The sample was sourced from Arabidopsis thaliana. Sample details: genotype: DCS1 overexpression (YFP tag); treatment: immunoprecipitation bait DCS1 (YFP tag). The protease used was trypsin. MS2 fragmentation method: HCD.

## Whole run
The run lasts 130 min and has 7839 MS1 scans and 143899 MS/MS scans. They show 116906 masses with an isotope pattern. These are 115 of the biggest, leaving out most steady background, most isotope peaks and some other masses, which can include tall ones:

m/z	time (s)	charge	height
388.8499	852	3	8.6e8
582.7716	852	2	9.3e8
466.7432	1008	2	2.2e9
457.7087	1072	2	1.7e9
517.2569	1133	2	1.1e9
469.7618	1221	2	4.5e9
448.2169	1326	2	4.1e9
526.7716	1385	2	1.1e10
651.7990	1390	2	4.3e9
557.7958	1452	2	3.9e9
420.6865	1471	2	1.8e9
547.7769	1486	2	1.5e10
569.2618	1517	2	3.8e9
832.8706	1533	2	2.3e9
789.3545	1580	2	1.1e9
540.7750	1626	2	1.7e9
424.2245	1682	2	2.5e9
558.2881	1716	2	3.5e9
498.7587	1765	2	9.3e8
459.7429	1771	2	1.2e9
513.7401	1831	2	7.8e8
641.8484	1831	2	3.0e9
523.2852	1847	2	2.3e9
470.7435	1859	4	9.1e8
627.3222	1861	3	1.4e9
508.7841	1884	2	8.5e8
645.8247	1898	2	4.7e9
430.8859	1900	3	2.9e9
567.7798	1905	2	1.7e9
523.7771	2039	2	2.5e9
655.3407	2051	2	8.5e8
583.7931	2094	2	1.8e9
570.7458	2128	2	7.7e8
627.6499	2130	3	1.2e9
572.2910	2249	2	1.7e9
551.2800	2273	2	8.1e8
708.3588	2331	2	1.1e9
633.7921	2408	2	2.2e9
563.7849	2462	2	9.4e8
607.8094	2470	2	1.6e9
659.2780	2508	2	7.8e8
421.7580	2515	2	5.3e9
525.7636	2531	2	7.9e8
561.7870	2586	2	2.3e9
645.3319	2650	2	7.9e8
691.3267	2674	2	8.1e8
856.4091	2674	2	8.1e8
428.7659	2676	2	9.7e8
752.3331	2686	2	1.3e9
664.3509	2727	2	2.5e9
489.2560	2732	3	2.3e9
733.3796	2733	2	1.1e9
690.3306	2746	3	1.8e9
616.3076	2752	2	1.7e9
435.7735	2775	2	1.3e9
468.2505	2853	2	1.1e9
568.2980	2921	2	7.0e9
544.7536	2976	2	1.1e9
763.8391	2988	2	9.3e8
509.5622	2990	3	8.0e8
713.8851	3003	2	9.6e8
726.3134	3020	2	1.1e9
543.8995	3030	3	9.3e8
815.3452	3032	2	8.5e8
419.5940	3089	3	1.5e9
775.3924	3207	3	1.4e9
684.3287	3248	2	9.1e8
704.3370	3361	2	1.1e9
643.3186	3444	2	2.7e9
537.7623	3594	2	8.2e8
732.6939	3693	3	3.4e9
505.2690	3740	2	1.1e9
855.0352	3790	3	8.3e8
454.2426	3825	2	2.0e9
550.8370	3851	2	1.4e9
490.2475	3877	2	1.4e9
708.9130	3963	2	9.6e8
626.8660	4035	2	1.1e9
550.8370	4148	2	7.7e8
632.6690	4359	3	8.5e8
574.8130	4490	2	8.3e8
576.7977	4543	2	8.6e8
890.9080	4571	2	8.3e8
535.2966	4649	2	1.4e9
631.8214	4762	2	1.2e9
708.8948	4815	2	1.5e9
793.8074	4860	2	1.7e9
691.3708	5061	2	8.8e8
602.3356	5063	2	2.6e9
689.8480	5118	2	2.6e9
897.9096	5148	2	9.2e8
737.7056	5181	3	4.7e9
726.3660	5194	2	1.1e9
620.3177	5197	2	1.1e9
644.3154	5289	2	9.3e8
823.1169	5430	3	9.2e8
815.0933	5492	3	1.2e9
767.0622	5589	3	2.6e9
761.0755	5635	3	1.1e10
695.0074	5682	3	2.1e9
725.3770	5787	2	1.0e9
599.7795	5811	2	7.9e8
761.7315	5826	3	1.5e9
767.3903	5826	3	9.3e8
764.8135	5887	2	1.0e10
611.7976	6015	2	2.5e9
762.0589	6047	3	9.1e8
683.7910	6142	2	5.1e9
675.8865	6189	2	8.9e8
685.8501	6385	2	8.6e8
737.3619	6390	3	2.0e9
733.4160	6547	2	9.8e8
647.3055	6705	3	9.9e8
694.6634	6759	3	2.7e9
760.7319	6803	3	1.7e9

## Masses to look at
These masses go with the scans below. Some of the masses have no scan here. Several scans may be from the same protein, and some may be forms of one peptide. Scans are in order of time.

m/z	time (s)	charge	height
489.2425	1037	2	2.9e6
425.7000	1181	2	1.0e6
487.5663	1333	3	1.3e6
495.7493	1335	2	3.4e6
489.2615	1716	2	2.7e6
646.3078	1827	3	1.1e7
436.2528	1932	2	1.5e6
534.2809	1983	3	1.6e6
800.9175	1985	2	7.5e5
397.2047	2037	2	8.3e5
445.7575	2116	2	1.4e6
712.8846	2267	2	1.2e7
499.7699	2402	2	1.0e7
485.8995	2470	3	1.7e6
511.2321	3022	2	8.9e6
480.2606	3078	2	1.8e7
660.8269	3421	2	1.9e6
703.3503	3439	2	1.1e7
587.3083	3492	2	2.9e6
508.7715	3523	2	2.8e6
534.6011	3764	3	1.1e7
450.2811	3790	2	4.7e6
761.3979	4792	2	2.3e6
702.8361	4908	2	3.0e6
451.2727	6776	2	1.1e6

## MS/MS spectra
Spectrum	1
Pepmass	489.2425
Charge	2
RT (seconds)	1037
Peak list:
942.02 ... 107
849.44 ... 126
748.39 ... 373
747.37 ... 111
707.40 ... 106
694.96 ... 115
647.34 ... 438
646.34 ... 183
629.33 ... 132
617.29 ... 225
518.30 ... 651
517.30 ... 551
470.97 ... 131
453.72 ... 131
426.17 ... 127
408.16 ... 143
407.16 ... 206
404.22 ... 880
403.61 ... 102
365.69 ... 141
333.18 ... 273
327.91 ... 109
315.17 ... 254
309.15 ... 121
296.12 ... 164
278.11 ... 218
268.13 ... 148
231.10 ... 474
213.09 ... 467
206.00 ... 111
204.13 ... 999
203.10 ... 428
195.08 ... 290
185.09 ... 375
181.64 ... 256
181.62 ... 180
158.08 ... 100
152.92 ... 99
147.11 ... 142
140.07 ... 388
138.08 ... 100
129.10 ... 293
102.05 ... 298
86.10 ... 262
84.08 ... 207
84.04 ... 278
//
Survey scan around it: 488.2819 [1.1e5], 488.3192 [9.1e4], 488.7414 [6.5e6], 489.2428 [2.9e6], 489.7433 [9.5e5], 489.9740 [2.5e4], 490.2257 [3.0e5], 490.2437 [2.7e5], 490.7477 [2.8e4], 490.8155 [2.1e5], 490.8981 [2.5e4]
Sequence: ETTEIAEGK (firm)
Protein: Sedoheptulose-1,7-bisphosphatase, chloroplastic (At3g55800, P46283)
Interpreted peaks: 84.04 -> imm E-H2O, 84.08 -> imm K-NH3, 86.10 -> imm L/I, 102.05 -> a1, 129.10 -> y1-H2O, 147.11 -> y1, 203.10 -> a2, 204.13 -> y2, 213.09 -> b2-H2O, 231.10 -> b2, 315.17 -> y3-H2O, 333.18 -> y3, 404.22 -> y4, 517.30 -> y5, 646.34 -> y6, 747.37 -> y7

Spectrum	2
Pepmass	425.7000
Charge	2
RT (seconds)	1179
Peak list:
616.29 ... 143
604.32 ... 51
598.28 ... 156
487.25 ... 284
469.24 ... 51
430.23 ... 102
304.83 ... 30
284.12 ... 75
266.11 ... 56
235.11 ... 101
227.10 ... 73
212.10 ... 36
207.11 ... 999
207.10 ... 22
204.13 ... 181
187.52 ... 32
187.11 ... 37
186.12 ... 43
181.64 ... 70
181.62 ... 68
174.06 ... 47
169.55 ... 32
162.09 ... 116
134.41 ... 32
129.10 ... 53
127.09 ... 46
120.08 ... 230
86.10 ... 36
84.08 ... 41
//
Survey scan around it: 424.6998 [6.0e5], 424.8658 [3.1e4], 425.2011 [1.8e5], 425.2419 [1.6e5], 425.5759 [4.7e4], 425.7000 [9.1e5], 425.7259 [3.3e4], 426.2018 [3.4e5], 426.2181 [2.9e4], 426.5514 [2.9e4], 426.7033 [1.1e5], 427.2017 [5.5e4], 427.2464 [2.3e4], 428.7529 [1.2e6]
Sequence: SFEGPEGK (firm)
Protein: phosphoglucomutase (alpha-D-glucose-1,6-bisphosphate-dependent) (AT9943_LOCUS2029, A0A7G2DSK9) (or a close relative)
Interpreted peaks: 84.08 -> imm K-NH3, 120.08 -> imm F, 129.10 -> y1-H2O, 186.12 -> y2-H2O, 187.11 -> y2-NH3, 204.13 -> y2, 207.11 -> a2, 227.10 -> int PE, 235.11 -> b2, 266.11 -> int EGP-H2O, 284.12 -> int EGP, 430.23 -> y4, 469.24 -> y5-H2O, 487.25 -> y5, 598.28 -> y6-H2O, 616.29 -> y6

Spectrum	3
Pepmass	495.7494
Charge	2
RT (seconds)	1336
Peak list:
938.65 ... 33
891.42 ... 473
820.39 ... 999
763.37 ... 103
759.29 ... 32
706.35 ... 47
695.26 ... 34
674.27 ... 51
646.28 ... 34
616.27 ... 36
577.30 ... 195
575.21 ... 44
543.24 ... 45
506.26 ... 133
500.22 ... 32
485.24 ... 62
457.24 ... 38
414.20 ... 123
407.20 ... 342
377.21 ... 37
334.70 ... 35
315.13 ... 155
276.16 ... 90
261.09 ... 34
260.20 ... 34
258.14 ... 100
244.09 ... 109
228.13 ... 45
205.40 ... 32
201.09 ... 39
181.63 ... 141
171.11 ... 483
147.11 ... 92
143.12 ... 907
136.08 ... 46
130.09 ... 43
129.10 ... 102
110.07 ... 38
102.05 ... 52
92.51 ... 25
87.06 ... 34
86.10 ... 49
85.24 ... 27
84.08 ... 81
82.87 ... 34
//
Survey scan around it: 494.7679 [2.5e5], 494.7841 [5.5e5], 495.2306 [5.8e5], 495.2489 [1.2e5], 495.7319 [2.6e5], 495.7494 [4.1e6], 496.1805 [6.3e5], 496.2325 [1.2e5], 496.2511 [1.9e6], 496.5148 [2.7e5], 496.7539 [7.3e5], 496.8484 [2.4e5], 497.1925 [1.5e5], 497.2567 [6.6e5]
Sequence: VAGGEAVMEK (firm)
Protein: DJ-1 protein homolog E (DJ1E, Q9ZV19)
Interpreted peaks: 84.08 -> imm K-NH3, 102.05 -> imm E, 129.10 -> y1-H2O, 130.09 -> y1-NH3, 143.12 -> a2, 147.11 -> y1, 171.11 -> b2, 201.09 -> int EA, 228.13 -> b3, 244.09 -> int GGE, 258.14 -> y2-H2O, 261.09 -> int ME, 276.16 -> y2, 315.13 -> int AGGE, 407.20 -> y3, 414.20 -> b5, 457.24 -> a6, 485.24 -> b6, 506.26 -> y4, 577.30 -> y5, 763.37 -> y7, 820.39 -> y8, 891.42 -> y9

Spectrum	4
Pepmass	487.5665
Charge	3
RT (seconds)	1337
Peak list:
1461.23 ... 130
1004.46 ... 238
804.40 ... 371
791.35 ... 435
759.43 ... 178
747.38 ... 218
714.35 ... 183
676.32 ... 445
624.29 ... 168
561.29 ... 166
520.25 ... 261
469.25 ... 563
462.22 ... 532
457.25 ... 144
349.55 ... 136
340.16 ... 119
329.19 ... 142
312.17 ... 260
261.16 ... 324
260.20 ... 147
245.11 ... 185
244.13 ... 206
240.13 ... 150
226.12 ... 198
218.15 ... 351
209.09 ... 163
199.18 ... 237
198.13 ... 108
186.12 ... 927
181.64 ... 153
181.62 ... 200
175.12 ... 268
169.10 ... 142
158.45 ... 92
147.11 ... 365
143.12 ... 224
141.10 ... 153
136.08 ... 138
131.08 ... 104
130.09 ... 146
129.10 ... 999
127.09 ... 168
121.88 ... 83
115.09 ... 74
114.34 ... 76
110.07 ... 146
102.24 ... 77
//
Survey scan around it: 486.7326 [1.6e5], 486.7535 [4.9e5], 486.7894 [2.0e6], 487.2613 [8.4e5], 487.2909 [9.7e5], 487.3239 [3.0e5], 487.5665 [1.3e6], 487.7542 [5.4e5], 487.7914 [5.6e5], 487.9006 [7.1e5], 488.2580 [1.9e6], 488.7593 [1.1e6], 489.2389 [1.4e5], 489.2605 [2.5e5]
Sequence: NVDKNVDDVDEAK (firm)
Protein: phosphoglucomutase (alpha-D-glucose-1,6-bisphosphate-dependent) (AT9943_LOCUS2029, A0A7G2DSK9)
Interpreted peaks: 129.10 -> y1-H2O, 130.09 -> y1-NH3, 147.11 -> y1, 186.12 -> a2, 218.15 -> y2, 329.19 -> y3-H2O, 457.25 -> b4, 462.22 -> y4, 561.29 -> y5, 624.29 -> y11^2, 676.32 -> y6, 791.35 -> y7, 1004.46 -> y9

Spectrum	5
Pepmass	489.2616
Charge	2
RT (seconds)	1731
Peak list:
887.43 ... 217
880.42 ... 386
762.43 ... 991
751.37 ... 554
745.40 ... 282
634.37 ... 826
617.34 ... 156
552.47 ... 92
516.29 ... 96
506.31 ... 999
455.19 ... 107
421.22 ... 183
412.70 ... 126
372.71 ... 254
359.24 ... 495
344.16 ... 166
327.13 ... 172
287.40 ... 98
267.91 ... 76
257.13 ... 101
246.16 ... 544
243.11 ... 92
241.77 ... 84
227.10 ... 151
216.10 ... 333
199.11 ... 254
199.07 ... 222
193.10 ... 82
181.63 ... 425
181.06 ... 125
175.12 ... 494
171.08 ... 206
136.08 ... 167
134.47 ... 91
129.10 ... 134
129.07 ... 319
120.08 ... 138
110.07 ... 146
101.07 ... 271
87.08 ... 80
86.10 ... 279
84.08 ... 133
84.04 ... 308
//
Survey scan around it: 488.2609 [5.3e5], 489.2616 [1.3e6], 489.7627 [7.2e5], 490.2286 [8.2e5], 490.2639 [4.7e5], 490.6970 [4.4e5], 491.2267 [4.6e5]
Sequence: TNQQFLAR (firm)
Protein: phosphoglucomutase (alpha-D-glucose-1,6-bisphosphate-dependent) (AT9943_LOCUS2029, A0A7G2DSK9)
Interpreted peaks: 84.04 -> imm Q-NH3, 86.10 -> imm L/I, 101.07 -> imm Q, 120.08 -> imm F, 175.12 -> y1, 199.07 -> b2-NH3, 216.10 -> b2, 243.11 -> int NQ, 246.16 -> y2, 257.13 -> int QQ, 327.13 -> b3-NH3, 344.16 -> b3, 359.24 -> y3, 455.19 -> b4-NH3, 506.31 -> y4, 617.34 -> y5-NH3, 634.37 -> y5, 745.40 -> y6-NH3, 762.43 -> y6

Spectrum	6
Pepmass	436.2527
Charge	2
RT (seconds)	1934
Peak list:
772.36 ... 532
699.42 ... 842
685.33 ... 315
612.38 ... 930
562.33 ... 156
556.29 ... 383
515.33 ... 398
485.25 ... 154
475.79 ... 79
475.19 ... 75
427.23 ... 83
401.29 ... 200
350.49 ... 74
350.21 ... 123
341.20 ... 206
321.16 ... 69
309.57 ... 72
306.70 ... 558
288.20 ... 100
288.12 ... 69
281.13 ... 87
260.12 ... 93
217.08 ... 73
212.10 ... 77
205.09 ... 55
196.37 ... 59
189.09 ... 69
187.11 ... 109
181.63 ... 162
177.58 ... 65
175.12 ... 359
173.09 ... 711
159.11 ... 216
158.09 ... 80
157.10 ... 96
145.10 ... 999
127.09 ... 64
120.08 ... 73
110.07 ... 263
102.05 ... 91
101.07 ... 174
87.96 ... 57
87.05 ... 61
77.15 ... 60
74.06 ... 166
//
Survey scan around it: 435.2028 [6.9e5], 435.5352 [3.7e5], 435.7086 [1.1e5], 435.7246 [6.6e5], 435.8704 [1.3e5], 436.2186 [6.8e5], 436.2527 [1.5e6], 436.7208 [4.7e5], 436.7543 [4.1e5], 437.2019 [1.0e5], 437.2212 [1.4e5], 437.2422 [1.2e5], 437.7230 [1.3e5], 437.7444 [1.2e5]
Sequence: TASPNLLR (firm)
Protein: phosphoglucomutase (alpha-D-glucose-1,6-bisphosphate-dependent) (AT9943_LOCUS2029, A0A7G2DSK9)
Interpreted peaks: 74.06 -> a1, 87.05 -> imm N, 145.10 -> a2, 158.09 -> y1-NH3, 173.09 -> b2, 175.12 -> y1, 212.10 -> int PN, 260.12 -> b3, 288.20 -> y2, 306.70 -> y5^2, 341.20 -> y6-H2O^2, 350.21 -> y6^2, 401.29 -> y3, 515.33 -> y4, 612.38 -> y5, 699.42 -> y6

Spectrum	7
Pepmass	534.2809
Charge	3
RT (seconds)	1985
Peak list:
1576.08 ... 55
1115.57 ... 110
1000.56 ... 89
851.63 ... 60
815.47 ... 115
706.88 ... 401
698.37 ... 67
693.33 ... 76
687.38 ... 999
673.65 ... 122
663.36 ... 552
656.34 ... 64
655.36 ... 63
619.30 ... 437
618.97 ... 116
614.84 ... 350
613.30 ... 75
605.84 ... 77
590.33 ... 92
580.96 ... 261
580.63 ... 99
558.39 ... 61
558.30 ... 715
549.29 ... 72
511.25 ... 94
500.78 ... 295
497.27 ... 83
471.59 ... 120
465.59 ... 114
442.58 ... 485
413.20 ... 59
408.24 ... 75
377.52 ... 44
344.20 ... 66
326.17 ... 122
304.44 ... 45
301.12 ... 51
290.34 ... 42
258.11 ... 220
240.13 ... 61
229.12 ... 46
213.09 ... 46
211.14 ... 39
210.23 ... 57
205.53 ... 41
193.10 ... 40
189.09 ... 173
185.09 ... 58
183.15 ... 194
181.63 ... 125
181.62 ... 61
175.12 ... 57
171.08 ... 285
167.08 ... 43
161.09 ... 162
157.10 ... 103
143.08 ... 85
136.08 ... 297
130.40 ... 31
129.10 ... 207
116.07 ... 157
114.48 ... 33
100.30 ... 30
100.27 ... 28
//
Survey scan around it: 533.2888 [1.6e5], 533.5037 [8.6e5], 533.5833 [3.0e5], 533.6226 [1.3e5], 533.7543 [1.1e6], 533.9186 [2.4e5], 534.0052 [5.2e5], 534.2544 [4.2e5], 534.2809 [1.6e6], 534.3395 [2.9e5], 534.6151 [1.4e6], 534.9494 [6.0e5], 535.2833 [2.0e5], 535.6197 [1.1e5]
Sequence: STSPIDGQKPGTSGLR (firm)
Protein: phosphoglucomutase (alpha-D-glucose-1,6-bisphosphate-dependent) (AT9943_LOCUS2029, A0A7G2DSK9) (or a close relative)
Interpreted peaks: 157.10 -> int SP-CO, 161.09 -> a2, 167.08 -> int SP-H2O, 171.08 -> b2-H2O, 175.12 -> y1, 183.15 -> int PI-CO, 185.09 -> int SP, 189.09 -> b2, 211.14 -> int PI, 229.12 -> int ID, 258.11 -> b3-H2O, 301.12 -> int DGQ, 326.17 -> int PID, 344.20 -> y7^2, 408.24 -> y8^2, 413.20 -> int SPID, 442.58 -> y13^3, 471.59 -> y14^3, 500.78 -> y10^2, 511.25 -> int PIDGQ, 549.29 -> y11-H2O^2, 558.30 -> y11^2, 590.33 -> y6, 605.84 -> y12-H2O^2, 614.84 -> y12^2, 663.36 -> y13^2, 687.38 -> y7, 698.37 -> y14-NH3^2, 706.88 -> y14^2, 815.47 -> y8, 1000.56 -> y10, 1115.57 -> y11

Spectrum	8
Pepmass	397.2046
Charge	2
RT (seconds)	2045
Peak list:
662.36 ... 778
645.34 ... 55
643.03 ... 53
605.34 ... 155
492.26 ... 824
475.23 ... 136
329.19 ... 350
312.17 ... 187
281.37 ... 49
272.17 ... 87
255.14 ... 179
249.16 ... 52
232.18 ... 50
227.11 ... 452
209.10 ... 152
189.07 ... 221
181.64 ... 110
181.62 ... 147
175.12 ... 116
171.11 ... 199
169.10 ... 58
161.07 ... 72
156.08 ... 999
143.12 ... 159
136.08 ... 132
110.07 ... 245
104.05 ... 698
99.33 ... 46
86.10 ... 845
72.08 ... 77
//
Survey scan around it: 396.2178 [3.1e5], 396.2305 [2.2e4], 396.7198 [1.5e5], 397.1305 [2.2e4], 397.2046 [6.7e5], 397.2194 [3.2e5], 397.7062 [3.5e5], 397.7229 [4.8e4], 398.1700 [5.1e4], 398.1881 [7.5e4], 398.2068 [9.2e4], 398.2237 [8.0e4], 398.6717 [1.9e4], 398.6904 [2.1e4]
Sequence: MGIYGPR (firm)
Protein: Sedoheptulose-1,7-bisphosphatase, chloroplastic (At3g55800, P46283)
Interpreted peaks: 86.10 -> imm L/I, 104.05 -> imm M, 136.08 -> imm Y, 143.12 -> int GI-CO, 161.07 -> a2, 171.11 -> int GI, 175.12 -> y1, 189.07 -> b2, 255.14 -> y2-NH3, 272.17 -> y2, 312.17 -> y3-NH3, 329.19 -> y3, 475.23 -> y4-NH3, 492.26 -> y4, 605.34 -> y5, 645.34 -> y6-NH3, 662.36 -> y6

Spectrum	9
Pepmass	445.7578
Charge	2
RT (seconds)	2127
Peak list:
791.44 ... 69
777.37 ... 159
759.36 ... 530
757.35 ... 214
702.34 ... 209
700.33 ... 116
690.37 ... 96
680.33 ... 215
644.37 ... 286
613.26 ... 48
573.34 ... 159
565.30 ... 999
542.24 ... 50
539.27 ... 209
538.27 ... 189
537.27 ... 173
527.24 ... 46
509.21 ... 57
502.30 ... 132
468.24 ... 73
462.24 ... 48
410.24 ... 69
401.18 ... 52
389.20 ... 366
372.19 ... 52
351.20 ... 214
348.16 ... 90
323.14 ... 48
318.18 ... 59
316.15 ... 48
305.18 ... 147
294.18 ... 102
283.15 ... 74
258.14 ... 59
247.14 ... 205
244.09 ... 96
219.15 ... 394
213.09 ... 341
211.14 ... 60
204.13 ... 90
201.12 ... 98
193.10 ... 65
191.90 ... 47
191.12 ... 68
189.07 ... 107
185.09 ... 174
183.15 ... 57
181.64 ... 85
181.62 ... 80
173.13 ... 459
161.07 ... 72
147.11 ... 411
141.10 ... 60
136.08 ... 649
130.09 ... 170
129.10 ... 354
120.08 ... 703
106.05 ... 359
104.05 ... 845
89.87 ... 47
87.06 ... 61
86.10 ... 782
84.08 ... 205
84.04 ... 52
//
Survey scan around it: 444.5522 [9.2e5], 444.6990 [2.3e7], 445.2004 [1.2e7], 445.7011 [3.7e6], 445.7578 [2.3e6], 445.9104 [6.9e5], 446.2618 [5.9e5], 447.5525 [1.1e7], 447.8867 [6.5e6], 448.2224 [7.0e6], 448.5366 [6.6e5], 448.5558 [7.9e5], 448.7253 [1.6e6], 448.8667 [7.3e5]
Sequence: VFAAIGQGK (firm)
Protein: DJ-1 protein homolog E (DJ1E, Q9ZV19)
Interpreted peaks: 84.04 -> imm Q-NH3, 84.08 -> imm K-NH3, 86.10 -> imm L/I, 120.08 -> imm F, 129.10 -> y1-H2O, 130.09 -> y1-NH3, 147.11 -> y1, 204.13 -> y2, 219.15 -> a2, 247.14 -> b2, 318.18 -> b3, 372.19 -> y4-NH3, 502.30 -> b5, 573.34 -> y6, 644.37 -> y7, 791.44 -> y8
Likely also present: MGYGEGFK (2+, m/z 444.70): 189.07 -> b2, 294.18 -> y2, 351.20 -> y3, 537.27 -> y5, 700.33 -> y6, 757.35 -> y7

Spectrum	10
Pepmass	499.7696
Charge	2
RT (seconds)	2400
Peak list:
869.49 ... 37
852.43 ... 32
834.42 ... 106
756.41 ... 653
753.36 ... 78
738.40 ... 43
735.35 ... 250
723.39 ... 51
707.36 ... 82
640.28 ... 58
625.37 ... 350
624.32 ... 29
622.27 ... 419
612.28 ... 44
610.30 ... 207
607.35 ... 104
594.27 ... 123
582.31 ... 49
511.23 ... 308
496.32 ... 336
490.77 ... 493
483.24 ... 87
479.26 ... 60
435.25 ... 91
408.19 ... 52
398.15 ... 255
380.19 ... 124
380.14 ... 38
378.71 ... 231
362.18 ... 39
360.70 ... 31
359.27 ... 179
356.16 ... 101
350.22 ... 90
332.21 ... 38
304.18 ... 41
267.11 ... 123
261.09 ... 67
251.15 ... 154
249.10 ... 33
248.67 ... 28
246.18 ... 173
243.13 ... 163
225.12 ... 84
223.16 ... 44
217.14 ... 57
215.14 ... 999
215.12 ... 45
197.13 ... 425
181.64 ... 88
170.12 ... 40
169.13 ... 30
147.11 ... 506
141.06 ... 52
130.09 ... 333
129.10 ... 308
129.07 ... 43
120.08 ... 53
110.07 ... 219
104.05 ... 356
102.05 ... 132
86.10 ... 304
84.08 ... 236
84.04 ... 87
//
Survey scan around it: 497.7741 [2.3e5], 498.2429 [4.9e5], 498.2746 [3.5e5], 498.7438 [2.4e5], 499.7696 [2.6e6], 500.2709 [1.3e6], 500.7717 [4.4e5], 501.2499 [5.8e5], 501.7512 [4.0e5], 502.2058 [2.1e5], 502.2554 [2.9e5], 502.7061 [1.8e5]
Sequence: ELMEHLVK (firm)
Protein: phosphoglucomutase (alpha-D-glucose-1,6-bisphosphate-dependent) (AT9943_LOCUS2029, A0A7G2DSK9)
Interpreted peaks: 84.04 -> imm E-H2O, 84.08 -> imm K-NH3, 86.10 -> imm L/I, 102.05 -> a1, 104.05 -> imm M, 110.07 -> imm H, 129.10 -> y1-H2O, 130.09 -> y1-NH3, 147.11 -> y1, 215.14 -> a2, 223.16 -> int HL-CO, 225.12 -> b2-H2O, 243.13 -> b2, 246.18 -> y2, 248.67 -> y4^2, 249.10 -> int EH-H2O, 251.15 -> int HL, 261.09 -> int ME, 267.11 -> int EH, 304.18 -> y5-H2O^2, 350.22 -> int HLV, 356.16 -> b3-H2O, 359.27 -> y3, 362.18 -> int EHL-H2O, 378.71 -> y6^2, 380.19 -> int EHL, 398.15 -> int MEH, 435.25 -> y7^2, 479.26 -> int EHLV, 490.77 -> p-H2O^2, 496.32 -> y4, 511.23 -> int LMEH, 607.35 -> y5-H2O, 612.28 -> a5, 622.27 -> b5-H2O, 625.37 -> y5, 640.28 -> b5, 735.35 -> b6-H2O, 738.40 -> y6-H2O, 753.36 -> b6, 756.41 -> y6, 834.42 -> b7-H2O, 852.43 -> b7, 869.49 -> y7

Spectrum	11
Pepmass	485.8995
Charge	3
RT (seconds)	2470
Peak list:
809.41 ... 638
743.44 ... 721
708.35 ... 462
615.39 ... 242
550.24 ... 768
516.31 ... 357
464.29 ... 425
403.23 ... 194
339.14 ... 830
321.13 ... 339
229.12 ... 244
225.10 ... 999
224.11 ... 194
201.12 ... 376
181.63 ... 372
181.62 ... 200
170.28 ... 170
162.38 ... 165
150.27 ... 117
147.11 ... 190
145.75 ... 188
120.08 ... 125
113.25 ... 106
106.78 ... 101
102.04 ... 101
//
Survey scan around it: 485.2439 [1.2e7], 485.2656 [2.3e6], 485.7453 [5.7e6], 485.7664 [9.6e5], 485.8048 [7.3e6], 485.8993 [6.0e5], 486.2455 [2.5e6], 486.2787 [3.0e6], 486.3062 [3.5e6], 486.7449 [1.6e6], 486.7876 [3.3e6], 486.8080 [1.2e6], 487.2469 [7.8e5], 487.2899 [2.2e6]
Sequence: SHNPGGPTEDFGIK (firm)
Protein: phosphoglucomutase (alpha-D-glucose-1,6-bisphosphate-dependent) (AT9943_LOCUS2029, A0A7G2DSK9) (or a close relative)
Interpreted peaks: 120.08 -> imm F, 147.11 -> y1, 225.10 -> b2, 321.13 -> b3-H2O, 339.14 -> b3, 464.29 -> y4, 550.24 -> b6, 708.35 -> y6, 809.41 -> y7

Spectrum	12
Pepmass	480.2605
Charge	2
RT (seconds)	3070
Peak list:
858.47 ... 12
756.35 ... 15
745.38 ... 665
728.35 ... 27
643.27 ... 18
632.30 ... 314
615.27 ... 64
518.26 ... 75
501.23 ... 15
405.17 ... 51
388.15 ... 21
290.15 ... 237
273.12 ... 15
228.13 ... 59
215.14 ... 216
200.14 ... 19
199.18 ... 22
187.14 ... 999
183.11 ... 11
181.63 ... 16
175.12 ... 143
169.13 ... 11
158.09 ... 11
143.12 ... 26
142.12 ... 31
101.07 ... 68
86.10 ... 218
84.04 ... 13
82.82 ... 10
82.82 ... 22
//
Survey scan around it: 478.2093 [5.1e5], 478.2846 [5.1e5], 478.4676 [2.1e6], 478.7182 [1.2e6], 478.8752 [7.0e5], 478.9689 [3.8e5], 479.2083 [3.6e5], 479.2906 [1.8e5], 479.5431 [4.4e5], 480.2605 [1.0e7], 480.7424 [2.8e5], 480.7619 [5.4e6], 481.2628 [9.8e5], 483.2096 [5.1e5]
Sequence: TIINLDDR (firm)
Protein: Sedoheptulose-1,7-bisphosphatase, chloroplastic (At3g55800, P46283)
Interpreted peaks: 86.10 -> imm L/I, 158.09 -> y1-NH3, 175.12 -> y1, 187.14 -> a2, 200.14 -> int IN-CO, 215.14 -> b2, 228.13 -> int IN, 273.12 -> y2-NH3, 290.15 -> y2, 388.15 -> y3-NH3, 405.17 -> y3, 501.23 -> y4-NH3, 518.26 -> y4, 615.27 -> y5-NH3, 632.30 -> y5, 728.35 -> y6-NH3, 745.38 -> y6, 858.47 -> y7

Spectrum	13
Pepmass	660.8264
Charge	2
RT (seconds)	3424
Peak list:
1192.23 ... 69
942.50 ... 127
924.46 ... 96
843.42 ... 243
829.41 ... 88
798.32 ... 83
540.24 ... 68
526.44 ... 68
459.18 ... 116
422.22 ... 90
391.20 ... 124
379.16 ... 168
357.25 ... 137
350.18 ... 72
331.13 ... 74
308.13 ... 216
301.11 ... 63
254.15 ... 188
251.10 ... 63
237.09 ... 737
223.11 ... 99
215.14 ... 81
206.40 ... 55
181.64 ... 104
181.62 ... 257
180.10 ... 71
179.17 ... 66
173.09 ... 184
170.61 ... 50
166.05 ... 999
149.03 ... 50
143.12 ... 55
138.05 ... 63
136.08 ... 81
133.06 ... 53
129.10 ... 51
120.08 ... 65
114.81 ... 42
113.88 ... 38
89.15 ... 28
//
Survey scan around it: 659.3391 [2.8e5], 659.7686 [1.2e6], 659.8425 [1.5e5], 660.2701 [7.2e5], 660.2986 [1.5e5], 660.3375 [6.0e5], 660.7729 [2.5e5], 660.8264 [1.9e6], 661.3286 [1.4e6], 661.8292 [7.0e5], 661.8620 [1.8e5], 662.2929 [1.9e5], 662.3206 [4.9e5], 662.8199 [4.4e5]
Sequence: LTGITGGDQVAAAM[+15.9949] (good)
Protein: Sedoheptulose-1,7-bisphosphatase, chloroplastic (At3g55800, P46283)
Interpreted peaks: 166.05 -> y1, 173.09 -> y2-CH4SO, 215.14 -> b2, 237.09 -> y2, 254.15 -> b3-H2O, 301.11 -> int GDQ, 308.13 -> y3, 331.13 -> int TGGD, 379.16 -> y4, 843.42 -> b9, 942.50 -> b10

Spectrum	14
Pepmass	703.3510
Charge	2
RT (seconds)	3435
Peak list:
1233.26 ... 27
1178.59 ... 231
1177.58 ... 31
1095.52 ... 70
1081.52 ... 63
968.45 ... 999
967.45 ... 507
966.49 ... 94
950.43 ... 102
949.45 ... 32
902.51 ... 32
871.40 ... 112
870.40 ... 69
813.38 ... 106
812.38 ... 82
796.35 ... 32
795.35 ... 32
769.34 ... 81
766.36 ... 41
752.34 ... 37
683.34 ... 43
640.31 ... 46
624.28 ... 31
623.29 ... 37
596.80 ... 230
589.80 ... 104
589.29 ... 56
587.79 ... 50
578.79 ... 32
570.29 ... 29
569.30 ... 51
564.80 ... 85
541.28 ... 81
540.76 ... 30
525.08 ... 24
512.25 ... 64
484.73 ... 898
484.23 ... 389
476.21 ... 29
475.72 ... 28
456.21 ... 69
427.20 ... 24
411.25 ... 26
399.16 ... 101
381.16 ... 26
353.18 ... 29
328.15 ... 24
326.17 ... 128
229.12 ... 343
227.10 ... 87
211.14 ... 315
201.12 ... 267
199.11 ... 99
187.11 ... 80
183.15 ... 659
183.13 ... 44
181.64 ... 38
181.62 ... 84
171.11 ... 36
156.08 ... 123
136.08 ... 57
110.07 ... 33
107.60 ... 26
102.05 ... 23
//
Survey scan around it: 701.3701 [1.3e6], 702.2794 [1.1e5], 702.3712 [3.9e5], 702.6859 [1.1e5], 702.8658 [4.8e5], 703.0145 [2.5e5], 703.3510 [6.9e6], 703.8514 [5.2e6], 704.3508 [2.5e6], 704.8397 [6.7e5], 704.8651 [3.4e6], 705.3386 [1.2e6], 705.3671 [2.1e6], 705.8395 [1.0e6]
Sequence: VEPLPTEQLNEH (firm)
Protein: Similarity to ribosomal protein 30S subunit (Q9FLV3)
Interpreted peaks: 102.05 -> imm E, 110.07 -> imm H, 156.08 -> y1, 201.12 -> a2, 229.12 -> b2, 326.17 -> b3, 328.15 -> int PTE, 381.16 -> y3-H2O, 399.16 -> y3, 456.21 -> int PTEQ, 484.23 -> y8^2, 512.25 -> y4, 569.30 -> int PTEQL, 589.29 -> y10^2, 640.31 -> y5, 683.34 -> int PTEQLN, 769.34 -> y6, 870.40 -> y7, 967.45 -> y8, 1177.58 -> y10

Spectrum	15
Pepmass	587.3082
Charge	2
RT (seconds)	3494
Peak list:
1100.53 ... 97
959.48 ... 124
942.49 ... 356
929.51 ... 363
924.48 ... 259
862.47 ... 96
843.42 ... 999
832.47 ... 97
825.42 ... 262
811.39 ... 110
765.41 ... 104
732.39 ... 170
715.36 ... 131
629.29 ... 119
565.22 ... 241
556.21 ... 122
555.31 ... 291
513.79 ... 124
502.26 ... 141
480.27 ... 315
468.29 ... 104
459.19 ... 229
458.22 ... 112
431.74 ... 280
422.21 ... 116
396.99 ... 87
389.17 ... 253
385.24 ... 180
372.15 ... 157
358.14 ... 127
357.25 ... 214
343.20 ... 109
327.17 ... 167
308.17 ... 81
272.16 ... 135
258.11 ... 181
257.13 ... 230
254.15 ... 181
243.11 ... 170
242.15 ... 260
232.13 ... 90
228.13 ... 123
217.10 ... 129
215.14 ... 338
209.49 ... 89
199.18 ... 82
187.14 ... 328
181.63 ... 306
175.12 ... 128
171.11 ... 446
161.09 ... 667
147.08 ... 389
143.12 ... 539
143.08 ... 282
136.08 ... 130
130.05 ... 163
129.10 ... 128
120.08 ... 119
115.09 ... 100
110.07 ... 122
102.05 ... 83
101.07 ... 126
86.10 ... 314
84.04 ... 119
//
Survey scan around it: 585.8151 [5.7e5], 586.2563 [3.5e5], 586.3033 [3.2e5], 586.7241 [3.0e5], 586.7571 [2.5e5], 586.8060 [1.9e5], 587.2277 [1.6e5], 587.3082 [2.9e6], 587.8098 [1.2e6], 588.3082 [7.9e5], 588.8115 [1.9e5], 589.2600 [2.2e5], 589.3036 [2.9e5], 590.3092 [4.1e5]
Compared with scan 13, the neutral mass is about 147.04 Da lighter. Recurring here: that scan's b2, b9 and b10. Shifted by that mass: scan 13's y3 to 161.09 (y2 here), y4 to 232.13 (y3 here).
Sequence: LTGITGGDQVAAA (firm)
Protein: Sedoheptulose-1,7-bisphosphatase, chloroplastic (At3g55800, P46283)
Interpreted peaks: 84.04 -> imm Q-NH3, 86.10 -> imm L/I, 101.07 -> imm Q, 143.08 -> y2-H2O, 161.09 -> y2, 187.14 -> a2, 215.14 -> b2, 232.13 -> y3, 242.15 -> int VAA, 254.15 -> b3-H2O, 272.16 -> b3, 357.25 -> a4, 358.14 -> int GGDQ, 385.24 -> b4, 468.29 -> b5-H2O, 715.36 -> b8, 825.42 -> b9-H2O, 843.42 -> b9, 924.48 -> b10-H2O, 942.49 -> b10, 959.48 -> y11

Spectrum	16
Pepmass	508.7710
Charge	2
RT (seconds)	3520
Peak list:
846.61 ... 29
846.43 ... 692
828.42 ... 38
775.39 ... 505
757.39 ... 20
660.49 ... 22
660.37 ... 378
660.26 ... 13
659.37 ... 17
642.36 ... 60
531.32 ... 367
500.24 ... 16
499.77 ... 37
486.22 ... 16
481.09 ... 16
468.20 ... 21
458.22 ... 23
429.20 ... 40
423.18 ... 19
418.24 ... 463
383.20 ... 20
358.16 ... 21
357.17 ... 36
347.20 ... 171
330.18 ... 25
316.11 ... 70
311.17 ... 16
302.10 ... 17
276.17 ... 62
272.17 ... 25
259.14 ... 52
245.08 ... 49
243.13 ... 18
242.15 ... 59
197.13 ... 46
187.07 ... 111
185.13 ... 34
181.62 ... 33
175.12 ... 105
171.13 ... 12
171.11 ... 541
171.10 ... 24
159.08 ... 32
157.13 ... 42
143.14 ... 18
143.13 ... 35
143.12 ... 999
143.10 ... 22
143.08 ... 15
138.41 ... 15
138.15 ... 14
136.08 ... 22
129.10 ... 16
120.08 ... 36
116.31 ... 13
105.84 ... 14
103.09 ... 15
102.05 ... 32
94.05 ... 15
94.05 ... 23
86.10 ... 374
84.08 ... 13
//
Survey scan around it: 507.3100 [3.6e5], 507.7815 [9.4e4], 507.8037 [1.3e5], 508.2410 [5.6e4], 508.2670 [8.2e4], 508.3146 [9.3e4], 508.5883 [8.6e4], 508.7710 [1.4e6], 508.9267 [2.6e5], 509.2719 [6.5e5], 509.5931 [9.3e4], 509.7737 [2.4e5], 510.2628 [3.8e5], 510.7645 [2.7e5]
Sequence: GLADELAATR (firm)
Protein: phosphoglucomutase (alpha-D-glucose-1,6-bisphosphate-dependent) (AT9943_LOCUS2029, A0A7G2DSK9)
Interpreted peaks: 86.10 -> imm L/I, 102.05 -> imm E, 143.08 -> int AA, 143.12 -> a2, 157.13 -> int LA-CO, 159.08 -> int AD-CO, 171.11 -> b2, 175.12 -> y1, 185.13 -> int LA, 187.07 -> int AD, 242.15 -> b3, 243.13 -> int EL, 245.08 -> int DE, 259.14 -> y2-NH3, 276.17 -> y2, 316.11 -> int ADE, 330.18 -> y3-NH3, 347.20 -> y3, 357.17 -> b4, 358.16 -> int DEL, 418.24 -> y4, 429.20 -> int LADE, 458.22 -> a5, 468.20 -> b5-H2O, 486.22 -> b5, 499.77 -> p-H2O^2, 531.32 -> y5, 642.36 -> y6-H2O, 660.37 -> y6, 757.39 -> y7-H2O, 775.39 -> y7, 828.42 -> y8-H2O, 846.43 -> y8

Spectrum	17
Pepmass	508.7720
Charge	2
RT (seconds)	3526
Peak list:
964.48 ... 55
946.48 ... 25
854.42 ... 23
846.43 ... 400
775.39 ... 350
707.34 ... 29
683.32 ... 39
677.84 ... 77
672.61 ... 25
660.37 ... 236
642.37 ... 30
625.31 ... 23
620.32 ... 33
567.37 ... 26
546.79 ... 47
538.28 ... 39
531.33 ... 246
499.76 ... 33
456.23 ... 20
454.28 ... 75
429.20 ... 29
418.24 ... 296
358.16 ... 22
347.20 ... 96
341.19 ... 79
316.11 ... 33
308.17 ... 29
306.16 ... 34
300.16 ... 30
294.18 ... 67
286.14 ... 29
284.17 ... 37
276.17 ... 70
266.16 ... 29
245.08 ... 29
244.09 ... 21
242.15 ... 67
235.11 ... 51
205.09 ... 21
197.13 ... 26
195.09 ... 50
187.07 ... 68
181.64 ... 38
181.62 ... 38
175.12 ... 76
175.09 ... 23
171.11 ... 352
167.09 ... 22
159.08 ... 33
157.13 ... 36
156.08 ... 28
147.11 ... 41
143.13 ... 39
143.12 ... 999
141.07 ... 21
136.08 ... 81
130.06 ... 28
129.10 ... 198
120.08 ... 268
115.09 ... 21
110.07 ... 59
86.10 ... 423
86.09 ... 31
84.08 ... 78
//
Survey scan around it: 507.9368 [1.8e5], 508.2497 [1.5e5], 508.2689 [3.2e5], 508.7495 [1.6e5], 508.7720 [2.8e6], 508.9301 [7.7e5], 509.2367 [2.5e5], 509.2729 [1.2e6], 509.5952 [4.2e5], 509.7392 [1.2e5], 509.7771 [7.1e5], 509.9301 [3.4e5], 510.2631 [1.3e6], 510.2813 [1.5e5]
The same precursor as scan 16 and at about the same time. Recurring here: that scan's y1, y2, y3, y4, y5, y6, y7 and y8.
Sequence: GLADELAATR (firm)
Protein: phosphoglucomutase (alpha-D-glucose-1,6-bisphosphate-dependent) (AT9943_LOCUS2029, A0A7G2DSK9)
Interpreted peaks: 86.10 -> imm L/I, 143.12 -> a2, 159.08 -> int AD-CO, 171.11 -> b2, 175.12 -> y1, 187.07 -> int AD, 242.15 -> b3, 245.08 -> int DE, 276.17 -> y2, 300.16 -> int LAD, 316.11 -> int ADE, 347.20 -> y3, 418.24 -> y4, 429.20 -> int LADE, 499.76 -> p-H2O^2, 531.33 -> y5, 660.37 -> y6, 775.39 -> y7, 846.43 -> y8

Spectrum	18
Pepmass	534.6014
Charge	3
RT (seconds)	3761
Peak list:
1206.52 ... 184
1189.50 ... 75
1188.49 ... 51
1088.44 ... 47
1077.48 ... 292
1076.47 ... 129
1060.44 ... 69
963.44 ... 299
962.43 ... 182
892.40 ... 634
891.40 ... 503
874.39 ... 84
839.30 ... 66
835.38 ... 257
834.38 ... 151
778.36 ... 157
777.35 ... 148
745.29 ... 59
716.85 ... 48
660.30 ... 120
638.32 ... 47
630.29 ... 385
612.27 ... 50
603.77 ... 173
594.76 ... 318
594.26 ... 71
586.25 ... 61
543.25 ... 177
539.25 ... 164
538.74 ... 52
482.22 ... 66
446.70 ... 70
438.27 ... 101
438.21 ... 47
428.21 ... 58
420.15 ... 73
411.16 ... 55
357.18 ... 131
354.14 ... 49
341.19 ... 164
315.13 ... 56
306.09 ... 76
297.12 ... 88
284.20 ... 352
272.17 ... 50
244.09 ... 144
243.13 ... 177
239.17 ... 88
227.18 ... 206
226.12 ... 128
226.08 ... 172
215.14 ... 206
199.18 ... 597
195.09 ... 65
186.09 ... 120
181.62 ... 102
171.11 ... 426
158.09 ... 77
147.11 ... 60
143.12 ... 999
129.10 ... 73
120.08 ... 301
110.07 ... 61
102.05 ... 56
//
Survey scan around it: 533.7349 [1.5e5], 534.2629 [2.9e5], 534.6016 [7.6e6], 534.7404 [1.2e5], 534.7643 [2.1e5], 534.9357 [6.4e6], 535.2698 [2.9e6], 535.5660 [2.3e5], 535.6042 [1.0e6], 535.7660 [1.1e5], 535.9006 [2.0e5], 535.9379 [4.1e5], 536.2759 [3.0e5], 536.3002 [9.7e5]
Sequence: GLLIENAGGFSSDGHK (firm)
Protein: Sedoheptulose-1,7-bisphosphatase, chloroplastic (At3g55800, P46283)
Interpreted peaks: 102.05 -> imm E, 110.07 -> imm H, 120.08 -> imm F, 129.10 -> y1-H2O, 143.12 -> a2, 147.11 -> y1, 158.09 -> int NA-CO, 171.11 -> b2, 186.09 -> int NA, 195.09 -> int GH, 199.18 -> int LL-CO, 215.14 -> int IE-CO, 226.08 -> int EN-H2O, 227.18 -> int LL, 243.13 -> int IE, 244.09 -> int EN, 284.20 -> b3, 297.12 -> int ENA-H2O, 315.13 -> int ENA, 341.19 -> y3, 357.18 -> int IEN, 428.21 -> int IENA, 438.21 -> y4-H2O, 538.74 -> y11^2, 543.25 -> y5, 594.26 -> y12-H2O^2, 612.27 -> y6-H2O, 630.29 -> y6, 777.35 -> y7, 834.38 -> y8, 891.40 -> y9, 962.43 -> y10, 1076.47 -> y11, 1188.49 -> y12-NH3, 1189.50 -> y12-NH3 isotope

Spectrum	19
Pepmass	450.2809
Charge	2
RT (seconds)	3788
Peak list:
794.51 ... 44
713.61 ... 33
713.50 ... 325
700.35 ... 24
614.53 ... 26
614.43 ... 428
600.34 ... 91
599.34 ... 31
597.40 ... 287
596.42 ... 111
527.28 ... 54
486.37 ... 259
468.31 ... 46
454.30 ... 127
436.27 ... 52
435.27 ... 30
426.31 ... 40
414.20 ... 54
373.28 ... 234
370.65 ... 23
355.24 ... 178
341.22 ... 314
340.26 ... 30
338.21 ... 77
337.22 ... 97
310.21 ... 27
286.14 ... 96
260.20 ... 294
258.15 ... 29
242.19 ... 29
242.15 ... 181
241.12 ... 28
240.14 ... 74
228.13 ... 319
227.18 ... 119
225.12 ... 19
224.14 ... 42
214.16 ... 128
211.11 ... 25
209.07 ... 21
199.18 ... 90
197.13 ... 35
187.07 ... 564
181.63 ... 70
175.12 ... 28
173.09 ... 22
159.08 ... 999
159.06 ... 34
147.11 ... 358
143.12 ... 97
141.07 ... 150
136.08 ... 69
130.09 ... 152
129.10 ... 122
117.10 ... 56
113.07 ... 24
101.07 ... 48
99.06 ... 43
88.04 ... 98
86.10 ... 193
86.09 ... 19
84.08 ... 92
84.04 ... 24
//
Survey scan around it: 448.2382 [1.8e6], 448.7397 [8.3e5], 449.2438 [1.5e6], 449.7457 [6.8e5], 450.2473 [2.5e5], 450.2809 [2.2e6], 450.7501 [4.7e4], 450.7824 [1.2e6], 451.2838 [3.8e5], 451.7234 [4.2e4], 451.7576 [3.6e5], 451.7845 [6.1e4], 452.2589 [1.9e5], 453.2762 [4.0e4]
Sequence: DAVQIIIK (firm)
Protein: phosphoglucomutase (alpha-D-glucose-1,6-bisphosphate-dependent) (AT9943_LOCUS2029, A0A7G2DSK9)
Interpreted peaks: 84.04 -> imm Q-NH3, 84.08 -> imm K-NH3, 86.10 -> imm L/I, 88.04 -> a1, 101.07 -> imm Q, 129.10 -> y1-H2O, 130.09 -> y1-NH3, 147.11 -> y1, 159.08 -> a2, 187.07 -> b2, 199.18 -> int II-CO, 214.16 -> int QI-CO, 227.18 -> int II, 228.13 -> int VQ, 242.15 -> int QI, 242.19 -> y2-H2O, 258.15 -> a3, 260.20 -> y2, 286.14 -> b3, 340.26 -> int III, 341.22 -> int VQI, 355.24 -> int QII, 373.28 -> y3, 414.20 -> b4, 454.30 -> int VQII, 486.37 -> y4, 527.28 -> b5, 597.40 -> y5-NH3, 614.43 -> y5, 713.50 -> y6

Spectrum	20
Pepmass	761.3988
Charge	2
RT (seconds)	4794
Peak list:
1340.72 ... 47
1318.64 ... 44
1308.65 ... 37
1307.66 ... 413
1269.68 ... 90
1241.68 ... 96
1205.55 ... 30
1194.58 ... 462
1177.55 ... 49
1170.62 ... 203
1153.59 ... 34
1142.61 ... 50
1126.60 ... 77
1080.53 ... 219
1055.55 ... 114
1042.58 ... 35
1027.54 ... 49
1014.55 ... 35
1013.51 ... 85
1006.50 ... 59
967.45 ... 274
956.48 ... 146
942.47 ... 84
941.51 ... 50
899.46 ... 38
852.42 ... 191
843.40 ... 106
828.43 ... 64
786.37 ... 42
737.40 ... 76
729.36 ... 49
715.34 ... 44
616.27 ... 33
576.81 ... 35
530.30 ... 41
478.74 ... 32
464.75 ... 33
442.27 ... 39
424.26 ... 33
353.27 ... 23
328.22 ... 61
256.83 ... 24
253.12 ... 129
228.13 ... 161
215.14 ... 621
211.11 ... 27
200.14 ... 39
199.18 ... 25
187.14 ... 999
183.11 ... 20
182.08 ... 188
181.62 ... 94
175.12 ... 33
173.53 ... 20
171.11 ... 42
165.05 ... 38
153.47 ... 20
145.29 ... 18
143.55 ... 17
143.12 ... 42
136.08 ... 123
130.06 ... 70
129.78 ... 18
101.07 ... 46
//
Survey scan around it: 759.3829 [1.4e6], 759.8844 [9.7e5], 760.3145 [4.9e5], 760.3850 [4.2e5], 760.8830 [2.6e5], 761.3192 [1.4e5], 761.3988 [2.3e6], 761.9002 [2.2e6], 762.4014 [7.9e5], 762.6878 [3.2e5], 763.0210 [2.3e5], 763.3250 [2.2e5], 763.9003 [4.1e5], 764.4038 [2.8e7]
Relative to scan 12, this peptide measures about 562.28 Da heavier. The peaks in common include that scan's b2. Shifted by that mass: scan 12's y1 to 737.40 (y6 here), y2 to 852.42 (y7 here), y3 to 967.45 (y8 here), y4 to 1080.53 (y9 here), y5 to 1194.58 (y10 here).
Sequence: TIINLDDRTQVAY (firm)
Protein: Sedoheptulose-1,7-bisphosphatase, chloroplastic (At3g55800, P46283)
Interpreted peaks: 101.07 -> imm Q, 136.08 -> imm Y, 143.12 -> int VA-CO, 171.11 -> int VA, 182.08 -> y1, 187.14 -> a2, 200.14 -> int IN-CO, 215.14 -> b2, 228.13 -> int IN, 253.12 -> y2, 328.22 -> b3, 424.26 -> b4-H2O, 442.27 -> b4, 737.40 -> y6, 852.42 -> y7, 941.51 -> b8, 967.45 -> y8, 1080.53 -> y9, 1142.61 -> a10, 1153.59 -> b10-NH3, 1170.62 -> b10, 1177.55 -> y10-NH3, 1194.58 -> y10, 1241.68 -> a11, 1269.68 -> b11, 1307.66 -> y11, 1340.72 -> b12

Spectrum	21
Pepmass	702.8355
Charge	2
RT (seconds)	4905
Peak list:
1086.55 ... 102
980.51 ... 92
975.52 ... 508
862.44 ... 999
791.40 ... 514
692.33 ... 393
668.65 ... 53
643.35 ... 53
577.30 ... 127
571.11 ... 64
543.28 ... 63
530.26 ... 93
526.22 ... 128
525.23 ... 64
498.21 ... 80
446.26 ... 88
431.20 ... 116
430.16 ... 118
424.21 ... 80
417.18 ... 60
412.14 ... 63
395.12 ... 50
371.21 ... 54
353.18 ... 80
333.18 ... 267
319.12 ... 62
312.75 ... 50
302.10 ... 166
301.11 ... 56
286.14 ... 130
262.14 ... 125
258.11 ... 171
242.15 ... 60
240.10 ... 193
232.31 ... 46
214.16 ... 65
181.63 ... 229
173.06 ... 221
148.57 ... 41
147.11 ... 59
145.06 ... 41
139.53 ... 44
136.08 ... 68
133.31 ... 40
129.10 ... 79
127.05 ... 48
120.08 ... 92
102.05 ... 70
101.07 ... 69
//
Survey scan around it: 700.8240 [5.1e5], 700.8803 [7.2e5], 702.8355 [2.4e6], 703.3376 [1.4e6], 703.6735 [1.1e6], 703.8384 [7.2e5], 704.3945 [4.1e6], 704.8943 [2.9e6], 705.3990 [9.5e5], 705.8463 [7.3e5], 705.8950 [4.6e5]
Sequence: GDEQLAVDMLADK (firm)
Protein: Sedoheptulose-1,7-bisphosphatase, chloroplastic (At3g55800, P46283)
Interpreted peaks: 101.07 -> imm Q, 102.05 -> imm E, 129.10 -> y1-H2O, 145.06 -> a2, 147.11 -> y1, 173.06 -> b2, 214.16 -> int QL-CO, 240.10 -> int EQ-H2O, 242.15 -> int QL, 258.11 -> int EQ, 262.14 -> y2, 286.14 -> int AVD, 302.10 -> b3, 333.18 -> y3, 412.14 -> b4-H2O, 417.18 -> int AVDM, 430.16 -> b4, 431.20 -> int DMLA, 446.26 -> y4, 525.23 -> b5-H2O, 526.22 -> b5-NH3, 543.28 -> y10-H2O^2, 577.30 -> y5, 692.33 -> y6, 791.40 -> y7, 862.44 -> y8, 975.52 -> y9, 1086.55 -> y10-NH3

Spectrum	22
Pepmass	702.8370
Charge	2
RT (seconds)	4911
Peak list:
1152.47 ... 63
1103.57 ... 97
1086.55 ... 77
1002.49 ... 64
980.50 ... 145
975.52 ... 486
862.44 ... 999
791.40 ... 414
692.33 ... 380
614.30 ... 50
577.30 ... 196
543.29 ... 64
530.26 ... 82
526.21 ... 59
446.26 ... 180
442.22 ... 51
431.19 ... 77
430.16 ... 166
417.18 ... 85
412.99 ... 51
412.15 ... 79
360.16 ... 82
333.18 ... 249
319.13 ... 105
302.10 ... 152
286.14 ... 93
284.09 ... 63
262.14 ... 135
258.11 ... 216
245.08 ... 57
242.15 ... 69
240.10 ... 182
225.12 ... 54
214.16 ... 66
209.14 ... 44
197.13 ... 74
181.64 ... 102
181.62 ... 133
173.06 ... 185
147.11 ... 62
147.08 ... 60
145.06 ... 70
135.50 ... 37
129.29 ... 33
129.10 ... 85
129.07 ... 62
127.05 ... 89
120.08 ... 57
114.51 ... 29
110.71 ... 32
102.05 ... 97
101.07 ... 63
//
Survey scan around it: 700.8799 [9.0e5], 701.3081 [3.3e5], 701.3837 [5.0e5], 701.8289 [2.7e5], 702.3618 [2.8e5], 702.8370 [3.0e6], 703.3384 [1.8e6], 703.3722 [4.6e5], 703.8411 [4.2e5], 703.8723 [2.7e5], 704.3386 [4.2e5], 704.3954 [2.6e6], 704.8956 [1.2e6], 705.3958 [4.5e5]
Same precursor as scan 21 and at about the same time. Shared peaks include scan 21's y2, y3, y4, y5, y6, y7, y8 and y9.
Sequence: GDEQLAVDMLADK (firm)
Protein: Sedoheptulose-1,7-bisphosphatase, chloroplastic (At3g55800, P46283)
Interpreted peaks: 101.07 -> imm Q, 102.05 -> imm E, 129.10 -> y1-H2O, 145.06 -> a2, 147.11 -> y1, 173.06 -> b2, 240.10 -> int EQ-H2O, 245.08 -> int DE, 258.11 -> int EQ, 262.14 -> y2, 284.09 -> b3-H2O, 286.14 -> int AVD, 302.10 -> b3, 333.18 -> y3, 360.16 -> int DML, 412.15 -> b4-H2O, 417.18 -> int AVDM, 430.16 -> b4, 431.19 -> int DMLA, 446.26 -> y4, 526.21 -> b5-NH3, 543.29 -> y10-H2O^2, 577.30 -> y5, 692.33 -> y6, 791.40 -> y7, 862.44 -> y8, 975.52 -> y9, 1086.55 -> y10-NH3, 1103.57 -> y10

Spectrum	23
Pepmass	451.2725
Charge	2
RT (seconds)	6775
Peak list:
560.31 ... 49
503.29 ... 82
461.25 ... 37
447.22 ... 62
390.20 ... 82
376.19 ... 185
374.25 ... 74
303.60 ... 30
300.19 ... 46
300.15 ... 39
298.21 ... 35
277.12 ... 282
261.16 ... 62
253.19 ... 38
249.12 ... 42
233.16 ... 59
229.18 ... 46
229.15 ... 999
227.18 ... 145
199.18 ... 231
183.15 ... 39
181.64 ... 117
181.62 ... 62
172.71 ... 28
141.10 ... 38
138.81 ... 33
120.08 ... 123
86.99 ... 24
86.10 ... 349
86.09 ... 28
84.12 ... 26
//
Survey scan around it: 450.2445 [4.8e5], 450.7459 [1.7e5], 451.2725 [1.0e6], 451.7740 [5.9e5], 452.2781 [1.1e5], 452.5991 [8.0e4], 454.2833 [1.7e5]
Sequence: LLFEVAPL (firm)
Protein: Sedoheptulose-1,7-bisphosphatase, chloroplastic (At3g55800, P46283)
Interpreted peaks: 86.10 -> imm L/I, 120.08 -> imm F, 199.18 -> a2, 227.18 -> b2, 229.15 -> y2, 233.16 -> int LF-CO, 249.12 -> int FE-CO, 261.16 -> int LF, 277.12 -> int FE, 300.15 -> int EVA, 300.19 -> y3, 374.25 -> b3, 376.19 -> int FEV, 390.20 -> int LFE, 447.22 -> int FEVA, 503.29 -> b4

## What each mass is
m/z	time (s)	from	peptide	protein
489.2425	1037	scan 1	ETTEIAEGK	At3g55800
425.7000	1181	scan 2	SFEGPEGK	phosphoglucomutase (alpha-D-glucose-1,6-bisphosphate-dependent) (A0A7G2DSK9) (or a close relative)
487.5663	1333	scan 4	NVDKNVDDVDEAK	phosphoglucomutase (alpha-D-glucose-1,6-bisphosphate-dependent) (A0A7G2DSK9)
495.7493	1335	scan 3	VAGGEAVMEK	DJ1E
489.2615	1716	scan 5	TNQQFLAR	phosphoglucomutase (alpha-D-glucose-1,6-bisphosphate-dependent) (A0A7G2DSK9)
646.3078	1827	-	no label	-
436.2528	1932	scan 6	TASPNLLR	phosphoglucomutase (alpha-D-glucose-1,6-bisphosphate-dependent) (A0A7G2DSK9)
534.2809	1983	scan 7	STSPIDGQKPGTSGLR	phosphoglucomutase (alpha-D-glucose-1,6-bisphosphate-dependent) (A0A7G2DSK9) (or a close relative)
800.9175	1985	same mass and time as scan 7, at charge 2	STSPIDGQKPGTSGLR	phosphoglucomutase (alpha-D-glucose-1,6-bisphosphate-dependent) (A0A7G2DSK9) (or a close relative)
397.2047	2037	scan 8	MGIYGPR	At3g55800
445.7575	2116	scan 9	VFAAIGQGK	DJ1E
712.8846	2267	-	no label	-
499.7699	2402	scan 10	ELMEHLVK	phosphoglucomutase (alpha-D-glucose-1,6-bisphosphate-dependent) (A0A7G2DSK9)
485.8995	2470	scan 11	SHNPGGPTEDFGIK	phosphoglucomutase (alpha-D-glucose-1,6-bisphosphate-dependent) (A0A7G2DSK9) (or a close relative)
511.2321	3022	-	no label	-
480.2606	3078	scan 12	TIINLDDR	At3g55800
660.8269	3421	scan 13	LTGITGGDQVAAAM[+15.9949]	At3g55800
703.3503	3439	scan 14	VEPLPTEQLNEH	Similarity to ribosomal protein 30S subunit (Q9FLV3)
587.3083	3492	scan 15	LTGITGGDQVAAA	At3g55800
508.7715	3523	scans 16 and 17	GLADELAATR	phosphoglucomutase (alpha-D-glucose-1,6-bisphosphate-dependent) (A0A7G2DSK9)
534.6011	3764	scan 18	GLLIENAGGFSSDGHK	At3g55800
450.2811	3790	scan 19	DAVQIIIK	phosphoglucomutase (alpha-D-glucose-1,6-bisphosphate-dependent) (A0A7G2DSK9)
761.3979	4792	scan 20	TIINLDDRTQVAY	At3g55800
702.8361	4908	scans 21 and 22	GDEQLAVDMLADK	At3g55800
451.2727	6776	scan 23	LLFEVAPL	At3g55800

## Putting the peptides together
- Scans 1, 8, 12, 13, 15, 18, 20, 21, 22 and 23: 9 peptides of Sedoheptulose-1,7-bisphosphatase, chloroplastic (At3g55800, P46283). These scans cover residues 126-138, 203-222, 251-259, 324-347 and 353-365 of its 393 residues.
- Scans 2, 4, 5, 6, 7, 10, 11, 16, 17 and 19: 9 peptides of phosphoglucomutase (alpha-D-glucose-1,6-bisphosphate-dependent) (AT9943_LOCUS2029, A0A7G2DSK9). These scans cover residues 370-382, 390-397, 435-444, 579-586, 859-874, 919-926, 973-986, 1031-1038 and 1310-1317 of its 1433 residues. 3 of the peptides could also come from a close relative.
- Scans 3 and 9: 2 peptides of DJ-1 protein homolog E (DJ1E, Q9ZV19). These scans cover residues 321-329 and 355-364 of its 398 residues.